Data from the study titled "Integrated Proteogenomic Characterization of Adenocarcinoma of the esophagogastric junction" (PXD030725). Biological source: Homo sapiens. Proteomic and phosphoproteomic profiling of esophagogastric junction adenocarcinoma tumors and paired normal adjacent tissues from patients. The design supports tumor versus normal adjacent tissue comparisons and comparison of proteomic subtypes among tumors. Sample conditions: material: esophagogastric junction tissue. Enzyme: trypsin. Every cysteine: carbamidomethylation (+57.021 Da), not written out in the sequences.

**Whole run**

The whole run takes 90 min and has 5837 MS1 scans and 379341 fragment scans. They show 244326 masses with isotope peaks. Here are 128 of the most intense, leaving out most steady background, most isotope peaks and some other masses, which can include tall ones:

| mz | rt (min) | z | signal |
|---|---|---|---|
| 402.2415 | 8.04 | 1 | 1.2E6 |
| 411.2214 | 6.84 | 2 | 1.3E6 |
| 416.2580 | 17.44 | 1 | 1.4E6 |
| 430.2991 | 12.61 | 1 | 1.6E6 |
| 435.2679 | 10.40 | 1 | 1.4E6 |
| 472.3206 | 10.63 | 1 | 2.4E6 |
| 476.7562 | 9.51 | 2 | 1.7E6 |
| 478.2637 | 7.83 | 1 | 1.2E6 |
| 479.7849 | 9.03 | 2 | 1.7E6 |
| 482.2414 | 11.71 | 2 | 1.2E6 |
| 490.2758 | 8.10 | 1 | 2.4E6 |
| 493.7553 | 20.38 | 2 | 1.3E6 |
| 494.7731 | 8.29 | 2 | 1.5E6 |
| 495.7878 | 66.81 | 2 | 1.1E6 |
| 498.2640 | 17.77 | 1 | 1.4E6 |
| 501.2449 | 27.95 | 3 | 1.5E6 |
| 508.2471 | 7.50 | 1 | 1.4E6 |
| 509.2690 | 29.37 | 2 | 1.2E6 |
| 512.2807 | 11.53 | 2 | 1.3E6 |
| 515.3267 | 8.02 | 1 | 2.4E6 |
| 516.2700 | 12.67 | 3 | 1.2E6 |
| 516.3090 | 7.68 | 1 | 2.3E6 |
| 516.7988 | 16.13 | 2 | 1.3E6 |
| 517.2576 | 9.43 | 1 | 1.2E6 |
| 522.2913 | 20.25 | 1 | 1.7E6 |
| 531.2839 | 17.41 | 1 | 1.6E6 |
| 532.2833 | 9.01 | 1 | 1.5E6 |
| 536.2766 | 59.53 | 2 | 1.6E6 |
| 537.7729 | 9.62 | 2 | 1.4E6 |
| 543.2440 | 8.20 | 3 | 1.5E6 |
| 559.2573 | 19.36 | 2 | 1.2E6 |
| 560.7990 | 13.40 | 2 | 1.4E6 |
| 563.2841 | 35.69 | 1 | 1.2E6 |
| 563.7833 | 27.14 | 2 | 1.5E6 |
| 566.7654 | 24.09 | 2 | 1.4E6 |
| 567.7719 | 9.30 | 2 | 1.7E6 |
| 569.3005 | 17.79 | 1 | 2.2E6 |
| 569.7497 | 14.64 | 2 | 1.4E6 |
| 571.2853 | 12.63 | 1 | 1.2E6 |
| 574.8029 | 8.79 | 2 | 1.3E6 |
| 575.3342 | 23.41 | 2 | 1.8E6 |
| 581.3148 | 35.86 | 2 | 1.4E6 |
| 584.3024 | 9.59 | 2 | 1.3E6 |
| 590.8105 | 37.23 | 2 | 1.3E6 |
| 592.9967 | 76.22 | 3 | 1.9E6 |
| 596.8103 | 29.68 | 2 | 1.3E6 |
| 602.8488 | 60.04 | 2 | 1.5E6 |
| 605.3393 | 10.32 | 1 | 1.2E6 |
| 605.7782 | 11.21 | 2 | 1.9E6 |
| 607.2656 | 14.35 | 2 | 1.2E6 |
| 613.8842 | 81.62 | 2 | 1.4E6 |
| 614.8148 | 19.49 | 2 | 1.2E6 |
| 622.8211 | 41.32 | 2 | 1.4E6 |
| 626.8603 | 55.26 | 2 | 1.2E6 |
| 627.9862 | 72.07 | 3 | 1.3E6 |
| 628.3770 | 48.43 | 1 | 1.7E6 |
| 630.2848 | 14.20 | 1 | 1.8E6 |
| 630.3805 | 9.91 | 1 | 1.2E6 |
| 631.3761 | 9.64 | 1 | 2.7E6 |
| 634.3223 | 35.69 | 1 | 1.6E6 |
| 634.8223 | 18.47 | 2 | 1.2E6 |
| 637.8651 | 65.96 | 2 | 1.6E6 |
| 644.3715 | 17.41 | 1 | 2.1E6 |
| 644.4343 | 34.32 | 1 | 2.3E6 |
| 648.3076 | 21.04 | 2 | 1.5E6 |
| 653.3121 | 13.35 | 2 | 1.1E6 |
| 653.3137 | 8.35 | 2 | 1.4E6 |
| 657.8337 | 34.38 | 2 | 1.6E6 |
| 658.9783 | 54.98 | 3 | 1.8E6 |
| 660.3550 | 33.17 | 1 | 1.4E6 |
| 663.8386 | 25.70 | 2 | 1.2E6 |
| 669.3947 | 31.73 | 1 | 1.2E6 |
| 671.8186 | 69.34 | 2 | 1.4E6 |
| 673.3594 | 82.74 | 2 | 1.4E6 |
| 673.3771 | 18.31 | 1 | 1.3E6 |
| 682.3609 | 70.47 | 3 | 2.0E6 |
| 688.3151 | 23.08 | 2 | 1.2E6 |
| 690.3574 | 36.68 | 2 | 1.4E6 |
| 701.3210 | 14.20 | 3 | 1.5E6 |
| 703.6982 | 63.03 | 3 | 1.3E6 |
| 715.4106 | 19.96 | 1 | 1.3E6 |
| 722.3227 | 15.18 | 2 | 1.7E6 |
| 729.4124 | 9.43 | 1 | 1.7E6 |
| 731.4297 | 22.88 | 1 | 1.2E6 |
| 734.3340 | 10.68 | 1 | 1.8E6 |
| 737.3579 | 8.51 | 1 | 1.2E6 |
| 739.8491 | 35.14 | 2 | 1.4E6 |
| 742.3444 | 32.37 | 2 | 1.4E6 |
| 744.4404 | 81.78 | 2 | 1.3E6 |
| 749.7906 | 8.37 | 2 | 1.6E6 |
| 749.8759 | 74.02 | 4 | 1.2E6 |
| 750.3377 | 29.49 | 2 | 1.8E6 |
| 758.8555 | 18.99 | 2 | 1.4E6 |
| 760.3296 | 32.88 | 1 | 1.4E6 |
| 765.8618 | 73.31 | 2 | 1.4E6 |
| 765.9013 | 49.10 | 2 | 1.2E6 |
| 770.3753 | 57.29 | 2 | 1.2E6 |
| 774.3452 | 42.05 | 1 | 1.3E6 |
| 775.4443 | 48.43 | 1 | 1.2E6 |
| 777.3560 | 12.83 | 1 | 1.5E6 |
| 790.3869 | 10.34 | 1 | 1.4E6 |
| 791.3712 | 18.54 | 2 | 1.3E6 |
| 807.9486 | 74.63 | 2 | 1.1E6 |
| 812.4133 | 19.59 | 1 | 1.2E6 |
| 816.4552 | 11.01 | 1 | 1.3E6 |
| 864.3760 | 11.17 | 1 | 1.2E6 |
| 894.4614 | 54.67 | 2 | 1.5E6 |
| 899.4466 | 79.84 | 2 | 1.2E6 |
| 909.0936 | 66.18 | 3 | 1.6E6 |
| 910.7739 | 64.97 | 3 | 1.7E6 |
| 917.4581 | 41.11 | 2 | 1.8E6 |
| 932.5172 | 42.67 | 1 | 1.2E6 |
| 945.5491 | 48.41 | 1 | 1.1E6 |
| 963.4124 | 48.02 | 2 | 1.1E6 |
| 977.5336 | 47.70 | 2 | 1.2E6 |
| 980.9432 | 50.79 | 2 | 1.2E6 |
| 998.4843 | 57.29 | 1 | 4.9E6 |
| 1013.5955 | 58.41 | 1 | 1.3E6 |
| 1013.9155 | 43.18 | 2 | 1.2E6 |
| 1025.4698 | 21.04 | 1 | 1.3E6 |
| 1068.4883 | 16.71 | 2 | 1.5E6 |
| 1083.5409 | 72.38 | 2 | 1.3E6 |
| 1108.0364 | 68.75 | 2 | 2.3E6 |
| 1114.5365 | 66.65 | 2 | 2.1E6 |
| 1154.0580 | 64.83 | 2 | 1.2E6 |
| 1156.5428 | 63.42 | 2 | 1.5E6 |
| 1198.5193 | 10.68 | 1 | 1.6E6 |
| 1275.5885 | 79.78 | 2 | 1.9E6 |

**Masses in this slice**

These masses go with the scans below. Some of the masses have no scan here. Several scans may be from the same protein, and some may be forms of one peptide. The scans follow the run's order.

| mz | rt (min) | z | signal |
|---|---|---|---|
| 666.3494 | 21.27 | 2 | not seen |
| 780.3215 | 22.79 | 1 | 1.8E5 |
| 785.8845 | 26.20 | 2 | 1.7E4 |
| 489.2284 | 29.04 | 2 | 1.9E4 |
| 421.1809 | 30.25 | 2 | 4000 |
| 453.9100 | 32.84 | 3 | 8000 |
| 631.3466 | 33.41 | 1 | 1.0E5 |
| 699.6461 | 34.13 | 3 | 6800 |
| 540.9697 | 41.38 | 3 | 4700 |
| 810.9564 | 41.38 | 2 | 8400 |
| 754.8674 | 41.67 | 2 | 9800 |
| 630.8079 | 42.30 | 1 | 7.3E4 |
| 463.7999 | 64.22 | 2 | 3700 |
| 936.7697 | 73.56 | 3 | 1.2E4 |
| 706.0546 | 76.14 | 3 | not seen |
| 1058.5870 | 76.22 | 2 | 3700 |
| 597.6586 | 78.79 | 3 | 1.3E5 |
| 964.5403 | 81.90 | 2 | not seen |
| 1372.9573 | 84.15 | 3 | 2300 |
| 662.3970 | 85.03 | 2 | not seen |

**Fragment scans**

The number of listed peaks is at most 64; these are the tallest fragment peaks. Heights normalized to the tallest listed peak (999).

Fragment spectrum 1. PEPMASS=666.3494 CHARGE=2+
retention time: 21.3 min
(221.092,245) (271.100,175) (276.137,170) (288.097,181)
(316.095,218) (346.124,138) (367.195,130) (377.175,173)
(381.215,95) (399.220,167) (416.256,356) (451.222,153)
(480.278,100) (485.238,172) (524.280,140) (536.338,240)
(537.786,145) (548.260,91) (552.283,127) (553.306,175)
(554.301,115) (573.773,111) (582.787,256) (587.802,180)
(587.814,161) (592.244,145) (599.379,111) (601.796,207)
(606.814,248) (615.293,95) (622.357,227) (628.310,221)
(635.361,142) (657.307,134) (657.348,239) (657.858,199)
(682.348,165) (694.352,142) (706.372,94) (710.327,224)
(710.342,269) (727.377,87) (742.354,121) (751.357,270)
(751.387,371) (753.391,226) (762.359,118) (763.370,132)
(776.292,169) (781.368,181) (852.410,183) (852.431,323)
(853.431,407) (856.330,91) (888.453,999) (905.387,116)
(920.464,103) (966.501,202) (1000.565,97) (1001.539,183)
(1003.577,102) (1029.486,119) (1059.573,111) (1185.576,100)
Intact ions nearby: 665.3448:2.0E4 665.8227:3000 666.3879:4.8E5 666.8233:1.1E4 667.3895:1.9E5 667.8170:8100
Suggested sequence: TGTALHEAALYGK
Certainty: 0.99
Fragment assignments:
(221.092,245)[?] (271.100,175)[?] (276.137,170)[?] (288.097,181)[?]
(316.095,218)[?] (346.124,138)[?] (367.195,130)[y3] (377.175,173)[?]
(381.215,95)[?] (399.220,167)[?] (416.256,356)[?] (451.222,153)[?]
(480.278,100)[y4] (485.238,172)[?] (524.280,140)[?] (536.338,240)[?]
(537.786,145)[?] (548.260,91)[?] (552.283,127)[?] (553.306,175)[?]
(554.301,115)[?] (573.773,111)[?] (582.787,256)[?] (587.802,180)[?]
(587.814,161)[?] (592.244,145)[?] (599.379,111)[?] (601.796,207)[?]
(606.814,248)[y12-H2O++] (615.293,95)[?] (622.357,227)[y6] (628.310,221)[?]
(635.361,142)[?] (657.307,134)[?] (657.348,239)[precursor-H2O++] (657.858,199)[?]
(682.348,165)[a7] (694.352,142)[?] (706.372,94)[?] (710.327,224)[?]
(710.342,269)[b7] (727.377,87)[?] (742.354,121)[?] (751.357,270)[?]
(751.387,371)[y7] (753.391,226)[?] (762.359,118)[?] (763.370,132)[b8-H2O]
(776.292,169)[?] (781.368,181)[b8] (852.410,183)[?] (852.431,323)[b9]
(853.431,407)[?] (856.330,91)[?] (888.453,999)[y8] (905.387,116)[?]
(920.464,103)[?] (966.501,202)[?] (1000.565,97)[?] (1001.539,183)[y9]
(1003.577,102)[?] (1029.486,119)[?] (1059.573,111)[?] (1185.576,100)[b12]

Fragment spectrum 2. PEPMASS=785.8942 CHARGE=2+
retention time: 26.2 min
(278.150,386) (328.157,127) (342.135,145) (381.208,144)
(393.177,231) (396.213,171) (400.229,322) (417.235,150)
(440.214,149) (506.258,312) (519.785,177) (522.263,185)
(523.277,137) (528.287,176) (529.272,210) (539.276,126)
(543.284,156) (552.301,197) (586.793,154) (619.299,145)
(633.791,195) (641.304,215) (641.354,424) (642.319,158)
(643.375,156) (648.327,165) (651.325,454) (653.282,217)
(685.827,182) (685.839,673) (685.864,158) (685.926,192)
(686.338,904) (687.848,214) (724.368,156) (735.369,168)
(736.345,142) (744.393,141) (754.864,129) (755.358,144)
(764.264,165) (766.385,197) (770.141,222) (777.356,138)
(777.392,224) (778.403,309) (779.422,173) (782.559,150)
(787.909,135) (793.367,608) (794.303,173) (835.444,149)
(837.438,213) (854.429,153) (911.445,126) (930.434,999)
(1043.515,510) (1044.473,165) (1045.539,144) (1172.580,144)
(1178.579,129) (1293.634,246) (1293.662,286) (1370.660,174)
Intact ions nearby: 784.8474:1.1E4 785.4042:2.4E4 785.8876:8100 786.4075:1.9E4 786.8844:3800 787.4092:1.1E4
Suggested sequence: TVAQQIHGTEIDMK
Certainty: 0.99
Fragment assignments:
(278.150,386)[y2] (328.157,127)[AQQ internal] (342.135,145)[?] (381.208,144)[?]
(393.177,231)[y3] (396.213,171)[?] (400.229,322)[?] (417.235,150)[?]
(440.214,149)[?] (506.258,312)[y4] (519.785,177)[?] (522.263,185)[y9++]
(523.277,137)[?] (528.287,176)[b5] (529.272,210)[?] (539.276,126)[?]
(543.284,156)[?] (552.301,197)[?] (586.793,154)[?] (619.299,145)[?]
(633.791,195)[?] (641.304,215)[y11-H2O++] (641.354,424)[b6] (642.319,158)[?]
(643.375,156)[?] (648.327,165)[?] (651.325,454)[?] (653.282,217)[?]
(685.827,182)[?] (685.839,673)[y12++] (685.864,158)[?] (685.926,192)[?]
(686.338,904)[y12++ isotope] (687.848,214)[?] (724.368,156)[?] (735.369,168)[y13++]
(736.345,142)[y6] (744.393,141)[?] (754.864,129)[?] (755.358,144)[?]
(764.264,165)[?] (766.385,197)[?] (770.141,222)[?] (777.356,138)[?]
(777.392,224)[precursor-NH3++] (778.403,309)[b7] (779.422,173)[?] (782.559,150)[?]
(787.909,135)[?] (793.367,608)[y7] (794.303,173)[?] (835.444,149)[b8]
(837.438,213)[?] (854.429,153)[?] (911.445,126)[?] (930.434,999)[y8]
(1043.515,510)[y9] (1044.473,165)[?] (1045.539,144)[?] (1172.580,144)[?]
(1178.579,129)[?] (1293.634,246)[b12] (1293.662,286)[?] (1370.660,174)[y12]

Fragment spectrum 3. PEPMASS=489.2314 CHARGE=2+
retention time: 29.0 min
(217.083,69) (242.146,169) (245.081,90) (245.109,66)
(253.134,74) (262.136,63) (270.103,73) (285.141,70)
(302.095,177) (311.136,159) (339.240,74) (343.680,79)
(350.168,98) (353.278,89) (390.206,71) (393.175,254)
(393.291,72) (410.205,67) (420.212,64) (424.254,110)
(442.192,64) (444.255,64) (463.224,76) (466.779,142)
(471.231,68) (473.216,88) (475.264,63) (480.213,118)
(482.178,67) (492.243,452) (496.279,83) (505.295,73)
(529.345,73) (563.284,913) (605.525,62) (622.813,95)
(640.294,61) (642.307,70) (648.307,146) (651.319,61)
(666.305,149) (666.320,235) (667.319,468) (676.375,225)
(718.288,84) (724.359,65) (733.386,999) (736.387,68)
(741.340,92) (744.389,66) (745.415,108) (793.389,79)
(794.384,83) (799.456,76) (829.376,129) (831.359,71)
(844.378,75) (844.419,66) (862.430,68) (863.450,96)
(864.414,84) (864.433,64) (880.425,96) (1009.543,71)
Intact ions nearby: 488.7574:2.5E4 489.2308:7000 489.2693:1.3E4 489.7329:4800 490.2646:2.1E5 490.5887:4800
Suggested sequence: DEGLAVMDK
Certainty: 0.99
Fragment assignments:
(217.083,69)[a2] (242.146,169)[?] (245.081,90)[b2] (245.109,66)[y2-NH3]
(253.134,74)[?] (262.136,63)[y2] (270.103,73)[?] (285.141,70)[?]
(302.095,177)[b3] (311.136,159)[?] (339.240,74)[?] (343.680,79)[?]
(350.168,98)[?] (353.278,89)[?] (390.206,71)[?] (393.175,254)[y3]
(393.291,72)[?] (410.205,67)[?] (420.212,64)[?] (424.254,110)[?]
(442.192,64)[?] (444.255,64)[?] (463.224,76)[?] (466.779,142)[?]
(471.231,68)[?] (473.216,88)[?] (475.264,63)[?] (480.213,118)[?]
(482.178,67)[?] (492.243,452)[y4] (496.279,83)[?] (505.295,73)[?]
(529.345,73)[?] (563.284,913)[y5] (605.525,62)[?] (622.813,95)[?]
(640.294,61)[?] (642.307,70)[?] (648.307,146)[?] (651.319,61)[?]
(666.305,149)[?] (666.320,235)[?] (667.319,468)[?] (676.375,225)[y6]
(718.288,84)[?] (724.359,65)[?] (733.386,999)[y7] (736.387,68)[?]
(741.340,92)[?] (744.389,66)[?] (745.415,108)[?] (793.389,79)[?]
(794.384,83)[?] (799.456,76)[?] (829.376,129)[?] (831.359,71)[b8]
(844.378,75)[?] (844.419,66)[y8-H2O] (862.430,68)[y8] (863.450,96)[?]
(864.414,84)[?] (864.433,64)[?] (880.425,96)[?] (1009.543,71)[?]

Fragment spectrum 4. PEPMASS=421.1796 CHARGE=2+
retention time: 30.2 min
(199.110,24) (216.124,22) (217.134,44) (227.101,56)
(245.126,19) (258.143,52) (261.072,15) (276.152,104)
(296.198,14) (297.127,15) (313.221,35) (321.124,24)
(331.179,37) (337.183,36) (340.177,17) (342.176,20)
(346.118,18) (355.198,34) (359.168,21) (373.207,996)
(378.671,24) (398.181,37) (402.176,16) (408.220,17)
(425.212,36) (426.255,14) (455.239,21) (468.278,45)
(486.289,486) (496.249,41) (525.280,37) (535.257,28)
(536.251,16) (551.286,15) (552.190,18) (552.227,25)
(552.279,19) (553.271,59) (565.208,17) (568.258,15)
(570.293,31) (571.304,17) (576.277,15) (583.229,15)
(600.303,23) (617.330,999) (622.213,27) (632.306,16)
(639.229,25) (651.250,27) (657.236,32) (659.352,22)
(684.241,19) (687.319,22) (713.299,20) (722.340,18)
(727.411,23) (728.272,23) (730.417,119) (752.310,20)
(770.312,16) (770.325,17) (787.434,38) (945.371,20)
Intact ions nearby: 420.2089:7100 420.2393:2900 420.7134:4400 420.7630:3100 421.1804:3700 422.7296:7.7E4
Suggested sequence: none found

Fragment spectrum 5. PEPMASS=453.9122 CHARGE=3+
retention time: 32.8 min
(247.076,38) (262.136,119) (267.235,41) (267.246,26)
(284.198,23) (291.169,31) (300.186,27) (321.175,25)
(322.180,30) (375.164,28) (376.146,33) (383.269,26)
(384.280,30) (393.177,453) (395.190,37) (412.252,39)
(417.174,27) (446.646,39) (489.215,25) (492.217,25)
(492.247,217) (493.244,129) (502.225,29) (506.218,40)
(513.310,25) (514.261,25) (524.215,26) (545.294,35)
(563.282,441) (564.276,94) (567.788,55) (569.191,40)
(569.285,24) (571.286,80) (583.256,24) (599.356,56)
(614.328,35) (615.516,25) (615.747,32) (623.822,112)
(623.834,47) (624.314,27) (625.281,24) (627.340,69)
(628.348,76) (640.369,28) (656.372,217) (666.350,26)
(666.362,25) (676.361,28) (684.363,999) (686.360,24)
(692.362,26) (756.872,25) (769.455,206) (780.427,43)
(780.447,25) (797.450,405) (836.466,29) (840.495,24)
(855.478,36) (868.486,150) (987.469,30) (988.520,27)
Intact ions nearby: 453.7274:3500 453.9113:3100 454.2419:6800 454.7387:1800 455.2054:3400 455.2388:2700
Relative to scan 3, the neutral mass is about 382.27 Da heavier. Shared peaks include that scan's y2, y3, y4, y5 and y6. Moved by the same mass: that scan's b2 to 627.340 (b5 here), b3 to 684.363 (b6 here).
Suggested sequence: LIRDEGLAVMDK
Certainty: 0.99
Fragment assignments:
(247.076,38)[?] (262.136,119)[y2] (267.235,41)[?] (267.246,26)[?]
(284.198,23)[?] (291.169,31)[?] (300.186,27)[?] (321.175,25)[?]
(322.180,30)[?] (375.164,28)[y3-H2O] (376.146,33)[y3-NH3] (383.269,26)[b3]
(384.280,30)[?] (393.177,453)[y3] (395.190,37)[?] (412.252,39)[?]
(417.174,27)[AVMD internal] (446.646,39)[?] (489.215,25)[?] (492.217,25)[?]
(492.247,217)[y4] (493.244,129)[?] (502.225,29)[?] (506.218,40)[?]
(513.310,25)[?] (514.261,25)[IRDE internal] (524.215,26)[?] (545.294,35)[?]
(563.282,441)[y5] (564.276,94)[?] (567.788,55)[?] (569.191,40)[?]
(569.285,24)[?] (571.286,80)[?] (583.256,24)[?] (599.356,56)[?]
(614.328,35)[?] (615.516,25)[?] (615.747,32)[?] (623.822,112)[y11++]
(623.834,47)[?] (624.314,27)[?] (625.281,24)[?] (627.340,69)[b5]
(628.348,76)[?] (640.369,28)[?] (656.372,217)[a6] (666.350,26)[?]
(666.362,25)[b6-H2O] (676.361,28)[y6] (684.363,999)[b6] (686.360,24)[?]
(692.362,26)[?] (756.872,25)[?] (769.455,206)[a7] (780.427,43)[b7-NH3]
(780.447,25)[?] (797.450,405)[b7] (836.466,29)[?] (840.495,24)[?]
(855.478,36)[?] (868.486,150)[b8] (987.469,30)[?] (988.520,27)[?]

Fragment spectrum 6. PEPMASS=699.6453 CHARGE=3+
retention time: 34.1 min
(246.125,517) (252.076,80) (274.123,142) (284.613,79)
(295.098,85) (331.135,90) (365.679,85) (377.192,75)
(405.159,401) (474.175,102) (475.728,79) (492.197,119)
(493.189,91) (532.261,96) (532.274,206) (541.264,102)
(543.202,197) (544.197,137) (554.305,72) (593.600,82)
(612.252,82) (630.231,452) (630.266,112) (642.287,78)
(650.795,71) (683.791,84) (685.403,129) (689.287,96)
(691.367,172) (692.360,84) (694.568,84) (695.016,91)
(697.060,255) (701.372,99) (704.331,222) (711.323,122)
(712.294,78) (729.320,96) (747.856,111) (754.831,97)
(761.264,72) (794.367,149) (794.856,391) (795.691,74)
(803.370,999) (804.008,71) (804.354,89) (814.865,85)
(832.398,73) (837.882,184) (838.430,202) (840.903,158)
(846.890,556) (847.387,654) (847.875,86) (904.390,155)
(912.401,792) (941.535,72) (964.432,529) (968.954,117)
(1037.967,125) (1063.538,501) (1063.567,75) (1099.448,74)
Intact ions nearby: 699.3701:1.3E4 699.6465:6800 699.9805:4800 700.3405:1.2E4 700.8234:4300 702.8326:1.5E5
Suggested sequence: CLMSPENSDPQFHLEHR
Certainty: 0.99
Fragment assignments:
(246.125,517)[a2] (252.076,80)[?] (274.123,142)[b2] (284.613,79)[?]
(295.098,85)[?] (331.135,90)[?] (365.679,85)[?] (377.192,75)[?]
(405.159,401)[b3] (474.175,102)[b4-H2O] (475.728,79)[?] (492.197,119)[b4]
(493.189,91)[?] (532.261,96)[?] (532.274,206)[y8++] (541.264,102)[?]
(543.202,197)[PENSD internal] (544.197,137)[?] (554.305,72)[y4] (593.600,82)[?]
(612.252,82)[?] (630.231,452)[?] (630.266,112)[?] (642.287,78)[?]
(650.795,71)[?] (683.791,84)[?] (685.403,129)[?] (689.287,96)[?]
(691.367,172)[y5] (692.360,84)[?] (694.568,84)[?] (695.016,91)[?]
(697.060,255)[?] (701.372,99)[?] (704.331,222)[?] (711.323,122)[?]
(712.294,78)[?] (729.320,96)[?] (747.856,111)[?] (754.831,97)[?]
(761.264,72)[?] (794.367,149)[y13-H2O++] (794.856,391)[y13-NH3++] (795.691,74)[?]
(803.370,999)[y13++] (804.008,71)[?] (804.354,89)[?] (814.865,85)[?]
(832.398,73)[?] (837.882,184)[y14-H2O++] (838.430,202)[y6] (840.903,158)[?]
(846.890,556)[y14++] (847.387,654)[y14++ isotope] (847.875,86)[?] (904.390,155)[?]
(912.401,792)[y15++] (941.535,72)[?] (964.432,529)[?] (968.954,117)[y16++]
(1037.967,125)[?] (1063.538,501)[y8] (1063.567,75)[?] (1099.448,74)[?]

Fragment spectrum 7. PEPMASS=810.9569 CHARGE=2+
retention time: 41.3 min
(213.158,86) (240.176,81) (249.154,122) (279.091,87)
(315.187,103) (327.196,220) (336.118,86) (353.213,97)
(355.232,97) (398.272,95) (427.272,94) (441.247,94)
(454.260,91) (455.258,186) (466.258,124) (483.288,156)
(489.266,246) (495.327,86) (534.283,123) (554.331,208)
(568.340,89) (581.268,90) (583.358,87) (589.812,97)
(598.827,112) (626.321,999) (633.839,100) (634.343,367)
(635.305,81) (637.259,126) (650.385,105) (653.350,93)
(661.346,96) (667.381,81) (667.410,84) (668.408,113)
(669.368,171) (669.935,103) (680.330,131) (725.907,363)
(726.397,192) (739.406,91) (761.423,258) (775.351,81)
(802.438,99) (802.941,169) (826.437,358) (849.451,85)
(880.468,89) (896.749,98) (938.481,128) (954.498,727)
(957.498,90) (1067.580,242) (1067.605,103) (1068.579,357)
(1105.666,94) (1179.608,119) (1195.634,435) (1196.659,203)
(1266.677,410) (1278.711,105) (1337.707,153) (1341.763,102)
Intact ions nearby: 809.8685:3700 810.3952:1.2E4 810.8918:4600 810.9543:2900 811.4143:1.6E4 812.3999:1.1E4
Suggested sequence: VALAAQLQSIHENVK
Certainty: 0.99
Fragment assignments:
(213.158,86)[?] (240.176,81)[?] (249.154,122)[?] (279.091,87)[?]
(315.187,103)[?] (327.196,220)[?] (336.118,86)[?] (353.213,97)[?]
(355.232,97)[b4] (398.272,95)[?] (427.272,94)[?] (441.247,94)[?]
(454.260,91)[?] (455.258,186)[?] (466.258,124)[?] (483.288,156)[?]
(489.266,246)[y4] (495.327,86)[?] (534.283,123)[?] (554.331,208)[b6]
(568.340,89)[?] (581.268,90)[?] (583.358,87)[?] (589.812,97)[y10-NH3++]
(598.827,112)[?] (626.321,999)[y5] (633.839,100)[y11++] (634.343,367)[?]
(635.305,81)[?] (637.259,126)[?] (650.385,105)[b7-NH3] (653.350,93)[?]
(661.346,96)[?] (667.381,81)[?] (667.410,84)[b7] (668.408,113)[?]
(669.368,171)[y12++] (669.935,103)[?] (680.330,131)[?] (725.907,363)[y13++]
(726.397,192)[?] (739.406,91)[y6] (761.423,258)[y14++] (775.351,81)[?]
(802.438,99)[precursor-NH3++] (802.941,169)[precursor-NH3++ isotope] (826.437,358)[y7] (849.451,85)[?]
(880.468,89)[?] (896.749,98)[?] (938.481,128)[?] (954.498,727)[y8]
(957.498,90)[?] (1067.580,242)[y9] (1067.605,103)[?] (1068.579,357)[?]
(1105.666,94)[?] (1179.608,119)[?] (1195.634,435)[y10] (1196.659,203)[?]
(1266.677,410)[y11] (1278.711,105)[?] (1337.707,153)[y12] (1341.763,102)[?]

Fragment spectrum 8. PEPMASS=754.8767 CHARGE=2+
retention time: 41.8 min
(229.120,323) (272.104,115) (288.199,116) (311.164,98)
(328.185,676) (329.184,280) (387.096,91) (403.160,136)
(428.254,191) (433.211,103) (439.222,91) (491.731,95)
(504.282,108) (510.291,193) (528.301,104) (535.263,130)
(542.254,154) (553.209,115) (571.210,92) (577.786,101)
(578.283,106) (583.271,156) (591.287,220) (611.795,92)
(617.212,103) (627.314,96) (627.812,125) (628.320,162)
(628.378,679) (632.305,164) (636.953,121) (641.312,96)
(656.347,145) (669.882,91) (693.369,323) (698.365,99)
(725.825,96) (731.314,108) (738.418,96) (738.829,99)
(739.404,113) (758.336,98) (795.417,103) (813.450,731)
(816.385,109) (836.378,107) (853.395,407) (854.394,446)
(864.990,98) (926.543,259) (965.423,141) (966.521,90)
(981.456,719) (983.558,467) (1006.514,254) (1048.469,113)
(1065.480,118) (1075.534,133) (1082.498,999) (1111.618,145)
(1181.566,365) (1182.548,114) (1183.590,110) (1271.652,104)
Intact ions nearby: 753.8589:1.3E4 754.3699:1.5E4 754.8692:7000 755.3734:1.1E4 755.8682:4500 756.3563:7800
Suggested sequence: DLVVTQCGNAIYR
Certainty: 0.99
Fragment assignments:
(229.120,323)[b2] (272.104,115)[?] (288.199,116)[?] (311.164,98)[?]
(328.185,676)[b3] (329.184,280)[?] (387.096,91)[?] (403.160,136)[?]
(428.254,191)[?] (433.211,103)[?] (439.222,91)[?] (491.731,95)[?]
(504.282,108)[?] (510.291,193)[b5-H2O] (528.301,104)[b5] (535.263,130)[?]
(542.254,154)[?] (553.209,115)[?] (571.210,92)[?] (577.786,101)[?]
(578.283,106)[?] (583.271,156)[?] (591.287,220)[y10++] (611.795,92)[?]
(617.212,103)[?] (627.314,96)[?] (627.812,125)[?] (628.320,162)[?]
(628.378,679)[?] (632.305,164)[y11-NH3++] (636.953,121)[?] (641.312,96)[?]
(656.347,145)[?] (669.882,91)[?] (693.369,323)[y6] (698.365,99)[?]
(725.825,96)[?] (731.314,108)[?] (738.418,96)[?] (738.829,99)[?]
(739.404,113)[?] (758.336,98)[?] (795.417,103)[?] (813.450,731)[?]
(816.385,109)[b7] (836.378,107)[?] (853.395,407)[y7] (854.394,446)[y7 isotope]
(864.990,98)[?] (926.543,259)[?] (965.423,141)[?] (966.521,90)[?]
(981.456,719)[y8] (983.558,467)[?] (1006.514,254)[?] (1048.469,113)[?]
(1065.480,118)[y9-NH3] (1075.534,133)[?] (1082.498,999)[y9] (1111.618,145)[?]
(1181.566,365)[y10] (1182.548,114)[?] (1183.590,110)[?] (1271.652,104)[?]

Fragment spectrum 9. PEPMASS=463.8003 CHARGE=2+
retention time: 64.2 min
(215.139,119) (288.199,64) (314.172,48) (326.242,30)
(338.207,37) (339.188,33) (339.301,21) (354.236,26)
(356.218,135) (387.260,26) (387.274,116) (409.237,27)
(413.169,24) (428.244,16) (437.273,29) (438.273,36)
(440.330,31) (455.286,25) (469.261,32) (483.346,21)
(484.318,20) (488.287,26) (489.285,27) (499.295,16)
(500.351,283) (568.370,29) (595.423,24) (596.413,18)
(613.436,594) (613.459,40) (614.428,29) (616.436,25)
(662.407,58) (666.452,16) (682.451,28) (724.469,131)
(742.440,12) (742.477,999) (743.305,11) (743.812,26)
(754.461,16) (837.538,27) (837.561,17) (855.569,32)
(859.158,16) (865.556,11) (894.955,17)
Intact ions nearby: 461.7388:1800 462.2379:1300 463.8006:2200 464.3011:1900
Suggested sequence: ALELLVIR
Certainty: 0.99
Fragment assignments:
(215.139,119)[?] (288.199,64)[y2] (314.172,48)[b3] (326.242,30)[LLV internal]
(338.207,37)[LEL-H2O internal] (339.188,33)[?] (339.301,21)[?] (354.236,26)[?]
(356.218,135)[LEL internal] (387.260,26)[?] (387.274,116)[y3] (409.237,27)[b4-H2O]
(413.169,24)[?] (428.244,16)[?] (437.273,29)[?] (438.273,36)[?]
(440.330,31)[?] (455.286,25)[precursor-NH3++] (469.261,32)[?] (483.346,21)[?]
(484.318,20)[?] (488.287,26)[?] (489.285,27)[?] (499.295,16)[?]
(500.351,283)[y4] (568.370,29)[?] (595.423,24)[?] (596.413,18)[y5-NH3]
(613.436,594)[y5] (613.459,40)[?] (614.428,29)[?] (616.436,25)[?]
(662.407,58)[?] (666.452,16)[?] (682.451,28)[?] (724.469,131)[y6-H2O]
(742.440,12)[?] (742.477,999)[y6] (743.305,11)[?] (743.812,26)[?]
(754.461,16)[?] (837.538,27)[?] (837.561,17)[y7-H2O] (855.569,32)[y7]
(859.158,16)[?] (865.556,11)[?] (894.955,17)[?]

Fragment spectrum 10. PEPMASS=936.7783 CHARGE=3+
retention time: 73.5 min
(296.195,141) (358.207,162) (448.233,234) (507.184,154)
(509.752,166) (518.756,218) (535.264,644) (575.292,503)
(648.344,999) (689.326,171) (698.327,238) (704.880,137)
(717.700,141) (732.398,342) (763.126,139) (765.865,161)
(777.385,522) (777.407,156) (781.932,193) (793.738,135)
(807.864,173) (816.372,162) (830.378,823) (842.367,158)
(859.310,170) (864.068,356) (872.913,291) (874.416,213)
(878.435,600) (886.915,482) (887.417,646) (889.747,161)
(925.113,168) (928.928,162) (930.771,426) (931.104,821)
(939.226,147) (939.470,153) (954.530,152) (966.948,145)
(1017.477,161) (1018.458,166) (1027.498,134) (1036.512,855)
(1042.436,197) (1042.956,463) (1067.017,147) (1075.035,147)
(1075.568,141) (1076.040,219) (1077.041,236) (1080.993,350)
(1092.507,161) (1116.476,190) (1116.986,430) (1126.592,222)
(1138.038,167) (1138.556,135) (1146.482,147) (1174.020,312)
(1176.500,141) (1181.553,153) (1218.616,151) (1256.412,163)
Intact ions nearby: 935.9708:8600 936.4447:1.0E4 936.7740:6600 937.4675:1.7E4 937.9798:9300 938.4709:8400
Suggested sequence: EGLLDVEKLECEDELTGTEISCLR
Certainty: 0.90
Fragment assignments:
(296.195,141)[?] (358.207,162)[?] (448.233,234)[y3] (507.184,154)[?]
(509.752,166)[y9-H2O++] (518.756,218)[y9++] (535.264,644)[y4] (575.292,503)[y10++]
(648.344,999)[y5] (689.326,171)[?] (698.327,238)[?] (704.880,137)[?]
(717.700,141)[?] (732.398,342)[?] (763.126,139)[?] (765.865,161)[b13++]
(777.385,522)[y6] (777.407,156)[?] (781.932,193)[?] (793.738,135)[?]
(807.864,173)[?] (816.372,162)[?] (830.378,823)[b14++] (842.367,158)[?]
(859.310,170)[?] (864.068,356)[?] (872.913,291)[?] (874.416,213)[?]
(878.435,600)[y7] (886.915,482)[b15++] (887.417,646)[b15++ isotope] (889.747,161)[?]
(925.113,168)[?] (928.928,162)[b16-NH3++] (930.771,426)[precursor-H2O+++] (931.104,821)[precursor-NH3+++]
(939.226,147)[?] (939.470,153)[?] (954.530,152)[?] (966.948,145)[?]
(1017.477,161)[?] (1018.458,166)[y17-NH3++] (1027.498,134)[?] (1036.512,855)[y9]
(1042.436,197)[?] (1042.956,463)[?] (1067.017,147)[?] (1075.035,147)[?]
(1075.568,141)[?] (1076.040,219)[?] (1077.041,236)[?] (1080.993,350)[b19++]
(1092.507,161)[?] (1116.476,190)[?] (1116.986,430)[?] (1126.592,222)[b10]
(1138.038,167)[?] (1138.556,135)[?] (1146.482,147)[?] (1174.020,312)[?]
(1176.500,141)[?] (1181.553,153)[?] (1218.616,151)[?] (1256.412,163)[?]

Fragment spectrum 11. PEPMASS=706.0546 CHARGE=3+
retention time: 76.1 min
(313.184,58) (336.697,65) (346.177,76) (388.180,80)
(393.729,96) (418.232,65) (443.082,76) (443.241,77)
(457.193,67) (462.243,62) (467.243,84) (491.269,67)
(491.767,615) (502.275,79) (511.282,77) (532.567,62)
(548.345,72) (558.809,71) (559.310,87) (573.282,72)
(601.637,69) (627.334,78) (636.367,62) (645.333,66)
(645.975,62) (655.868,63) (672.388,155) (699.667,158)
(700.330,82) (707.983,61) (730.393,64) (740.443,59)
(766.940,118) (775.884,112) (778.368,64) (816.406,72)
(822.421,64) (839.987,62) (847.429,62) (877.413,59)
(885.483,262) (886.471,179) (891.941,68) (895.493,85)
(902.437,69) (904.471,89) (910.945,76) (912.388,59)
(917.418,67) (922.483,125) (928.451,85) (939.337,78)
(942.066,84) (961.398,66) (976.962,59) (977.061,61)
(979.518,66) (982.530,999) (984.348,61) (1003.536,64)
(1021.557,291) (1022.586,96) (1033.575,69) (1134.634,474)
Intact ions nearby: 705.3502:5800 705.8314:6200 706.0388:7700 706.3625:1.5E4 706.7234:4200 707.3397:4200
Suggested sequence: KTDTLLYSVLPPSVANELR
Certainty: 0.90
Fragment assignments:
(313.184,58)[?] (336.697,65)[b6++] (346.177,76)[?] (388.180,80)[?]
(393.729,96)[?] (418.232,65)[b7++] (443.082,76)[?] (443.241,77)[y8++]
(457.193,67)[?] (462.243,62)[?] (467.243,84)[?] (491.269,67)[?]
(491.767,615)[y9++] (502.275,79)[b9-H2O++] (511.282,77)[b9++] (532.567,62)[?]
(548.345,72)[?] (558.809,71)[b10-H2O++] (559.310,87)[b5] (573.282,72)[?]
(601.637,69)[?] (627.334,78)[?] (636.367,62)[?] (645.333,66)[?]
(645.975,62)[?] (655.868,63)[b12-H2O++] (672.388,155)[b6] (699.667,158)[?]
(700.330,82)[?] (707.983,61)[?] (730.393,64)[?] (740.443,59)[?]
(766.940,118)[?] (775.884,112)[?] (778.368,64)[?] (816.406,72)[?]
(822.421,64)[?] (839.987,62)[?] (847.429,62)[?] (877.413,59)[?]
(885.483,262)[y8] (886.471,179)[?] (891.941,68)[?] (895.493,85)[?]
(902.437,69)[?] (904.471,89)[b8-H2O] (910.945,76)[?] (912.388,59)[?]
(917.418,67)[?] (922.483,125)[b8] (928.451,85)[?] (939.337,78)[?]
(942.066,84)[?] (961.398,66)[?] (976.962,59)[?] (977.061,61)[?]
(979.518,66)[?] (982.530,999)[y9] (984.348,61)[?] (1003.536,64)[b9-H2O]
(1021.557,291)[b9] (1022.586,96)[?] (1033.575,69)[?] (1134.634,474)[b10]

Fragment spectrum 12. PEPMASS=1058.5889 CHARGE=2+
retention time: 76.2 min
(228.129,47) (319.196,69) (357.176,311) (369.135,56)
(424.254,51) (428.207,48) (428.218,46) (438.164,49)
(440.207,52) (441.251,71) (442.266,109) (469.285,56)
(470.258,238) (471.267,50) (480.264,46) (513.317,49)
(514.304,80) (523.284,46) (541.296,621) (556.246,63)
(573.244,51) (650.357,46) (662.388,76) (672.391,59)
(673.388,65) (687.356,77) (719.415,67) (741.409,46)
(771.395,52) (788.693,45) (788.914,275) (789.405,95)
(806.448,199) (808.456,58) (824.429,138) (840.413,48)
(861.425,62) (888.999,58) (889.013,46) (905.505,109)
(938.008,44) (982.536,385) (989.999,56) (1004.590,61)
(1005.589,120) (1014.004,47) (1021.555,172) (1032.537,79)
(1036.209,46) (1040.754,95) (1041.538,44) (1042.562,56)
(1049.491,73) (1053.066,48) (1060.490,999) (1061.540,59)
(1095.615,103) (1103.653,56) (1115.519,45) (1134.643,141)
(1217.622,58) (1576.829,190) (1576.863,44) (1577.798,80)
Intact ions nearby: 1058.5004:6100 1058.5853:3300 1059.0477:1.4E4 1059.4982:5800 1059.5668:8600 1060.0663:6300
Same neutral mass as scan 11, in a different charge state and at about the same time. Shared peaks include that scan's b6, b9, b10 and y9.
Suggested sequence: KTDTLLYSVLPPSVANELR
Certainty: 0.60
Fragment assignments:
(228.129,47)[?] (319.196,69)[?] (357.176,311)[?] (369.135,56)[?]
(424.254,51)[?] (428.207,48)[?] (428.218,46)[b4-H2O] (438.164,49)[?]
(440.207,52)[?] (441.251,71)[?] (442.266,109)[?] (469.285,56)[?]
(470.258,238)[?] (471.267,50)[?] (480.264,46)[?] (513.317,49)[?]
(514.304,80)[?] (523.284,46)[?] (541.296,621)[b5-H2O] (556.246,63)[?]
(573.244,51)[?] (650.357,46)[?] (662.388,76)[?] (672.391,59)[b6]
(673.388,65)[?] (687.356,77)[?] (719.415,67)[?] (741.409,46)[?]
(771.395,52)[y7-NH3] (788.693,45)[?] (788.914,275)[?] (789.405,95)[?]
(806.448,199)[?] (808.456,58)[?] (824.429,138)[?] (840.413,48)[?]
(861.425,62)[?] (888.999,58)[?] (889.013,46)[?] (905.505,109)[?]
(938.008,44)[?] (982.536,385)[y9] (989.999,56)[?] (1004.590,61)[?]
(1005.589,120)[?] (1014.004,47)[?] (1021.555,172)[b9] (1032.537,79)[?]
(1036.209,46)[?] (1040.754,95)[?] (1041.538,44)[?] (1042.562,56)[?]
(1049.491,73)[?] (1053.066,48)[?] (1060.490,999)[?] (1061.540,59)[?]
(1095.615,103)[y10] (1103.653,56)[?] (1115.519,45)[?] (1134.643,141)[b10]
(1217.622,58)[?] (1576.829,190)[?] (1576.863,44)[?] (1577.798,80)[?]
Probable second peptide in the scan: EINLAPDSSSVVVSGLMVATK, charge 2, m/z 1059.06; its peaks: y3 319.196, b3 357.176, b4 470.258, y6 662.388, y7 719.415, y8 806.448, b8 840.413, y11 1103.653, y16 1576.829

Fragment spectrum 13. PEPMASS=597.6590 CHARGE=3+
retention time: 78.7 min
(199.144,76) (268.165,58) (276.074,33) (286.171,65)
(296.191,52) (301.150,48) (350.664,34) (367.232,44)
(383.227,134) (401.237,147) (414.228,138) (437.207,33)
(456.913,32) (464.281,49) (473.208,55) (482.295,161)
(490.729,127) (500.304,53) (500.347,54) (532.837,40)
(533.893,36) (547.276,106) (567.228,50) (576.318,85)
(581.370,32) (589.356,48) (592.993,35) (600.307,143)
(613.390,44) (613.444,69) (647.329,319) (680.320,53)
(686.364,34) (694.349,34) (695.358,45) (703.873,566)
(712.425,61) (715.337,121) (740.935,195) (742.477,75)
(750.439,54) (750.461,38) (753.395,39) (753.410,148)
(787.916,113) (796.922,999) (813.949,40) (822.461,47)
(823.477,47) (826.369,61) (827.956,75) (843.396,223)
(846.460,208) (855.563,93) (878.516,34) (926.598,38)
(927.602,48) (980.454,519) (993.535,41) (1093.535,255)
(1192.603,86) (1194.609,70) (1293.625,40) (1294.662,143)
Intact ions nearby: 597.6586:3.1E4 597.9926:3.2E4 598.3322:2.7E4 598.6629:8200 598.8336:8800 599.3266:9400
Compared with scan 9, this peptide measures about 864.37 Da heavier. Recurring here: that scan's y4, y5, y6 and y7.
Suggested sequence: M[Oxidation]YGFVNHALELLVIR
Certainty: 0.90
Fragment assignments:
(199.144,76)[?] (268.165,58)[?] (276.074,33)[?] (286.171,65)[?]
(296.191,52)[?] (301.150,48)[?] (350.664,34)[?] (367.232,44)[?]
(383.227,134)[?] (401.237,147)[?] (414.228,138)[?] (437.207,33)[?]
(456.913,32)[?] (464.281,49)[?] (473.208,55)[?] (482.295,161)[?]
(490.729,127)[?] (500.304,53)[?] (500.347,54)[y4] (532.837,40)[?]
(533.893,36)[?] (547.276,106)[?] (567.228,50)[?] (576.318,85)[?]
(581.370,32)[?] (589.356,48)[y10++] (592.993,35)[?] (600.307,143)[?]
(613.390,44)[?] (613.444,69)[y5] (647.329,319)[?] (680.320,53)[?]
(686.364,34)[?] (694.349,34)[b12-NH3++] (695.358,45)[?] (703.873,566)[?]
(712.425,61)[y12++] (715.337,121)[?] (740.935,195)[y13++] (742.477,75)[y6]
(750.439,54)[?] (750.461,38)[?] (753.395,39)[?] (753.410,148)[?]
(787.916,113)[?] (796.922,999)[?] (813.949,40)[y14-NH3++] (822.461,47)[y14++]
(823.477,47)[?] (826.369,61)[?] (827.956,75)[?] (843.396,223)[?]
(846.460,208)[?] (855.563,93)[y7] (878.516,34)[?] (926.598,38)[y8]
(927.602,48)[?] (980.454,519)[?] (993.535,41)[?] (1093.535,255)[?]
(1192.603,86)[?] (1194.609,70)[?] (1293.625,40)[?] (1294.662,143)[?]

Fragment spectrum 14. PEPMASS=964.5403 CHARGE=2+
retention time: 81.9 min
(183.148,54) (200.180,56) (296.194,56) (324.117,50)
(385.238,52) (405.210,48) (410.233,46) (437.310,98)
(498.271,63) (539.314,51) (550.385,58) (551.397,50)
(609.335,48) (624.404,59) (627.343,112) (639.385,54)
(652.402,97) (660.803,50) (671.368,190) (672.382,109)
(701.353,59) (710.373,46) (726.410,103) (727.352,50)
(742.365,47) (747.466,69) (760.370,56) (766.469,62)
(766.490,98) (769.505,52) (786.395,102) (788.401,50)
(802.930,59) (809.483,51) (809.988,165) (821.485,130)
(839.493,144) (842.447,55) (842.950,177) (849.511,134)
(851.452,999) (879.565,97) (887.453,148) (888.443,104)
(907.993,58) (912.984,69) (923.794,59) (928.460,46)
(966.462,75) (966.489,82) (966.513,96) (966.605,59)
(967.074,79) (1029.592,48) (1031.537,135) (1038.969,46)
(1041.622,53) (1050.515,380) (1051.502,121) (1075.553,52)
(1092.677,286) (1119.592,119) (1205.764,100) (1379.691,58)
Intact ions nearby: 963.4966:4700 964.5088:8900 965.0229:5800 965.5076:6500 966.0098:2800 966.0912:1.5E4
Suggested sequence: LLPILSQIYTDGPGEALK
Certainty: 0.90
Fragment assignments:
(183.148,54)[?] (200.180,56)[?] (296.194,56)[?] (324.117,50)[?]
(385.238,52)[?] (405.210,48)[QIY internal] (410.233,46)[?] (437.310,98)[b4]
(498.271,63)[?] (539.314,51)[PILSQ internal] (550.385,58)[?] (551.397,50)[?]
(609.335,48)[?] (624.404,59)[?] (627.343,112)[?] (639.385,54)[?]
(652.402,97)[PILSQI internal] (660.803,50)[?] (671.368,190)[y7] (672.382,109)[?]
(701.353,59)[?] (710.373,46)[?] (726.410,103)[?] (727.352,50)[?]
(742.365,47)[?] (747.466,69)[b7-H2O] (760.370,56)[?] (766.469,62)[?]
(766.490,98)[?] (769.505,52)[?] (786.395,102)[y8] (788.401,50)[?]
(802.930,59)[y15++] (809.483,51)[?] (809.988,165)[?] (821.485,130)[?]
(839.493,144)[?] (842.447,55)[y16-H2O++] (842.950,177)[?] (849.511,134)[?]
(851.452,999)[y16++] (879.565,97)[?] (887.453,148)[y9] (888.443,104)[?]
(907.993,58)[y17++] (912.984,69)[?] (923.794,59)[?] (928.460,46)[?]
(966.462,75)[?] (966.489,82)[?] (966.513,96)[?] (966.605,59)[?]
(967.074,79)[?] (1029.592,48)[?] (1031.537,135)[?] (1038.969,46)[?]
(1041.622,53)[b9] (1050.515,380)[y10] (1051.502,121)[?] (1075.553,52)[?]
(1092.677,286)[?] (1119.592,119)[?] (1205.764,100)[?] (1379.691,58)[?]

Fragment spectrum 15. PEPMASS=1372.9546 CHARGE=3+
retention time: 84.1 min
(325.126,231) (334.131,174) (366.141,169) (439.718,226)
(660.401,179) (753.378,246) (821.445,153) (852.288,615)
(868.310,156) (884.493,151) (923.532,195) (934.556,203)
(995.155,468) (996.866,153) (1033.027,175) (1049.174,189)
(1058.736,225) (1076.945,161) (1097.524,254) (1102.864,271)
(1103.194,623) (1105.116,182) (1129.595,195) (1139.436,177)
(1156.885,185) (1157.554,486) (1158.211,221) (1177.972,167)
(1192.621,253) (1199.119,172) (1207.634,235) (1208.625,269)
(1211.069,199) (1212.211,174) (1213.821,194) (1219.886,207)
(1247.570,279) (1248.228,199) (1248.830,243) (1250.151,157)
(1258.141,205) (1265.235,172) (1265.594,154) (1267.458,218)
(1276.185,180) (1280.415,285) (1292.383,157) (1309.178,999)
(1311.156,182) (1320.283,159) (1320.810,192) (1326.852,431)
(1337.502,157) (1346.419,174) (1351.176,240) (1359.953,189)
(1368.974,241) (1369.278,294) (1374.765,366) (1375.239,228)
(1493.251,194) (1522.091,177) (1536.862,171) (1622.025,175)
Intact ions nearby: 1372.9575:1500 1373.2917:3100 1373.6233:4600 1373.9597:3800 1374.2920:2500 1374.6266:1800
Suggested sequence: no peptide assigned

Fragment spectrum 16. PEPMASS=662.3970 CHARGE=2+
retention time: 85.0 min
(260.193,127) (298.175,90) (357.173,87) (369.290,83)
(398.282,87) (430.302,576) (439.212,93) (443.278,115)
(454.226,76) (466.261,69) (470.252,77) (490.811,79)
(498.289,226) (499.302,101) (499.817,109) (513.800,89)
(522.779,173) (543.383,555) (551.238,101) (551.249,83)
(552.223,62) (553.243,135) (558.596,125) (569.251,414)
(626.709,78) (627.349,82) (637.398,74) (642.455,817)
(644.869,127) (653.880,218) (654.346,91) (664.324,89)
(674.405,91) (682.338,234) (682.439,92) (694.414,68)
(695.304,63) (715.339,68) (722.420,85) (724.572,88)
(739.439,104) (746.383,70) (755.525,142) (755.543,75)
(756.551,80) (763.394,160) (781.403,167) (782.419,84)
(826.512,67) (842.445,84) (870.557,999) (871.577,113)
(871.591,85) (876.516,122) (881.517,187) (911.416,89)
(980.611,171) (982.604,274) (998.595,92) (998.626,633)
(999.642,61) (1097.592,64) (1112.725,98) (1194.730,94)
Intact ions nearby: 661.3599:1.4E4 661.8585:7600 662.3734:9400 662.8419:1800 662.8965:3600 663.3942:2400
Suggested sequence: [Delta:H(2)C(2)]-EGLQDIVIGIIK
Certainty: 0.75
Fragment assignments:
(260.193,127)[y2] (298.175,90)[a3] (357.173,87)[LQD internal] (369.290,83)[?]
(398.282,87)[?] (430.302,576)[y4] (439.212,93)[?] (443.278,115)[?]
(454.226,76)[b4] (466.261,69)[?] (470.252,77)[?] (490.811,79)[y9-H2O++]
(498.289,226)[?] (499.302,101)[?] (499.817,109)[y9++] (513.800,89)[?]
(522.779,173)[?] (543.383,555)[y5] (551.238,101)[?] (551.249,83)[b5-H2O]
(552.223,62)[b5-NH3] (553.243,135)[?] (558.596,125)[?] (569.251,414)[b5]
(626.709,78)[?] (627.349,82)[?] (637.398,74)[?] (642.455,817)[y6]
(644.869,127)[?] (653.880,218)[precursor-NH3++] (654.346,91)[a6] (664.324,89)[b6-H2O]
(674.405,91)[?] (682.338,234)[b6] (682.439,92)[?] (694.414,68)[?]
(695.304,63)[?] (715.339,68)[?] (722.420,85)[?] (724.572,88)[?]
(739.439,104)[?] (746.383,70)[?] (755.525,142)[?] (755.543,75)[y7]
(756.551,80)[?] (763.394,160)[b7-H2O] (781.403,167)[b7] (782.419,84)[?]
(826.512,67)[?] (842.445,84)[?] (870.557,999)[y8] (871.577,113)[?]
(871.591,85)[?] (876.516,122)[?] (881.517,187)[?] (911.416,89)[?]
(980.611,171)[y9-H2O] (982.604,274)[?] (998.595,92)[?] (998.626,633)[y9]
(999.642,61)[?] (1097.592,64)[?] (1112.725,98)[?] (1194.730,94)[?]

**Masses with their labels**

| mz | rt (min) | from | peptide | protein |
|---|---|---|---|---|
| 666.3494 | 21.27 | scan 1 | TGTALHEAALYGK | CASKIN2 |
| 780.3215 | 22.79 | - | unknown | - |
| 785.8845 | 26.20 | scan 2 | TVAQQIHGTEIDMK | GUCY1B1 |
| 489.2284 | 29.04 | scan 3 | DEGLAVMDK | ASPH |
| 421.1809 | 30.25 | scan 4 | unknown | - |
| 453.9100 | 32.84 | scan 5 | LIRDEGLAVMDK | ASPH |
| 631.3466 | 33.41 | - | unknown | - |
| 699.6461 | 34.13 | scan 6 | CLMSPENSDPQFHLEHR | GUCY1B1 |
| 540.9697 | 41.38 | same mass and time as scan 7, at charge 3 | VALAAQLQSIHENVK | NUP58 |
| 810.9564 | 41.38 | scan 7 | VALAAQLQSIHENVK | NUP58 |
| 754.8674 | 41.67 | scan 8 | DLVVTQCGNAIYR | GUCY1B1 |
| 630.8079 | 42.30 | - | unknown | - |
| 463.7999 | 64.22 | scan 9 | ALELLVIR | GUCY1B1 |
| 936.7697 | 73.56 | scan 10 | EGLLDVEKLECEDELTGTEISCLR | GUCY1B1 |
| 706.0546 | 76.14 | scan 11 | KTDTLLYSVLPPSVANELR | GUCY1B1 |
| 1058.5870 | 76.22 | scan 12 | KTDTLLYSVLPPSVANELR (uncertain) | GUCY1B1, if the peptide is right |
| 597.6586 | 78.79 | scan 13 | M[Oxidation]YGFVNHALELLVIR | GUCY1B1 |
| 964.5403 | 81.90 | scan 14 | LLPILSQIYTDGPGEALK | DDX3Y |
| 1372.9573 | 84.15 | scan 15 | unknown | - |
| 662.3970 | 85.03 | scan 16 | [Delta:H(2)C(2)]-EGLQDIVIGIIK (uncertain) | GUCY1B1, if the peptide is right |

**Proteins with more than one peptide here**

- Scans 2, 6, 8, 9, 10, 11 and 13: 7 peptides of Guanylate cyclase soluble subunit beta-1 (GUCY1B1, Q02153). These scans cover residues 1-15, 152-165, 226-238, 282-305, 389-407 and 571-587 of its 619 residues. Scans 12 and 16 may belong here too.
- Scans 3 and 5: 2 peptides of Aspartyl/asparaginyl beta-hydroxylase (ASPH, Q12797). These scans cover residues 596-607 of its 758 residues.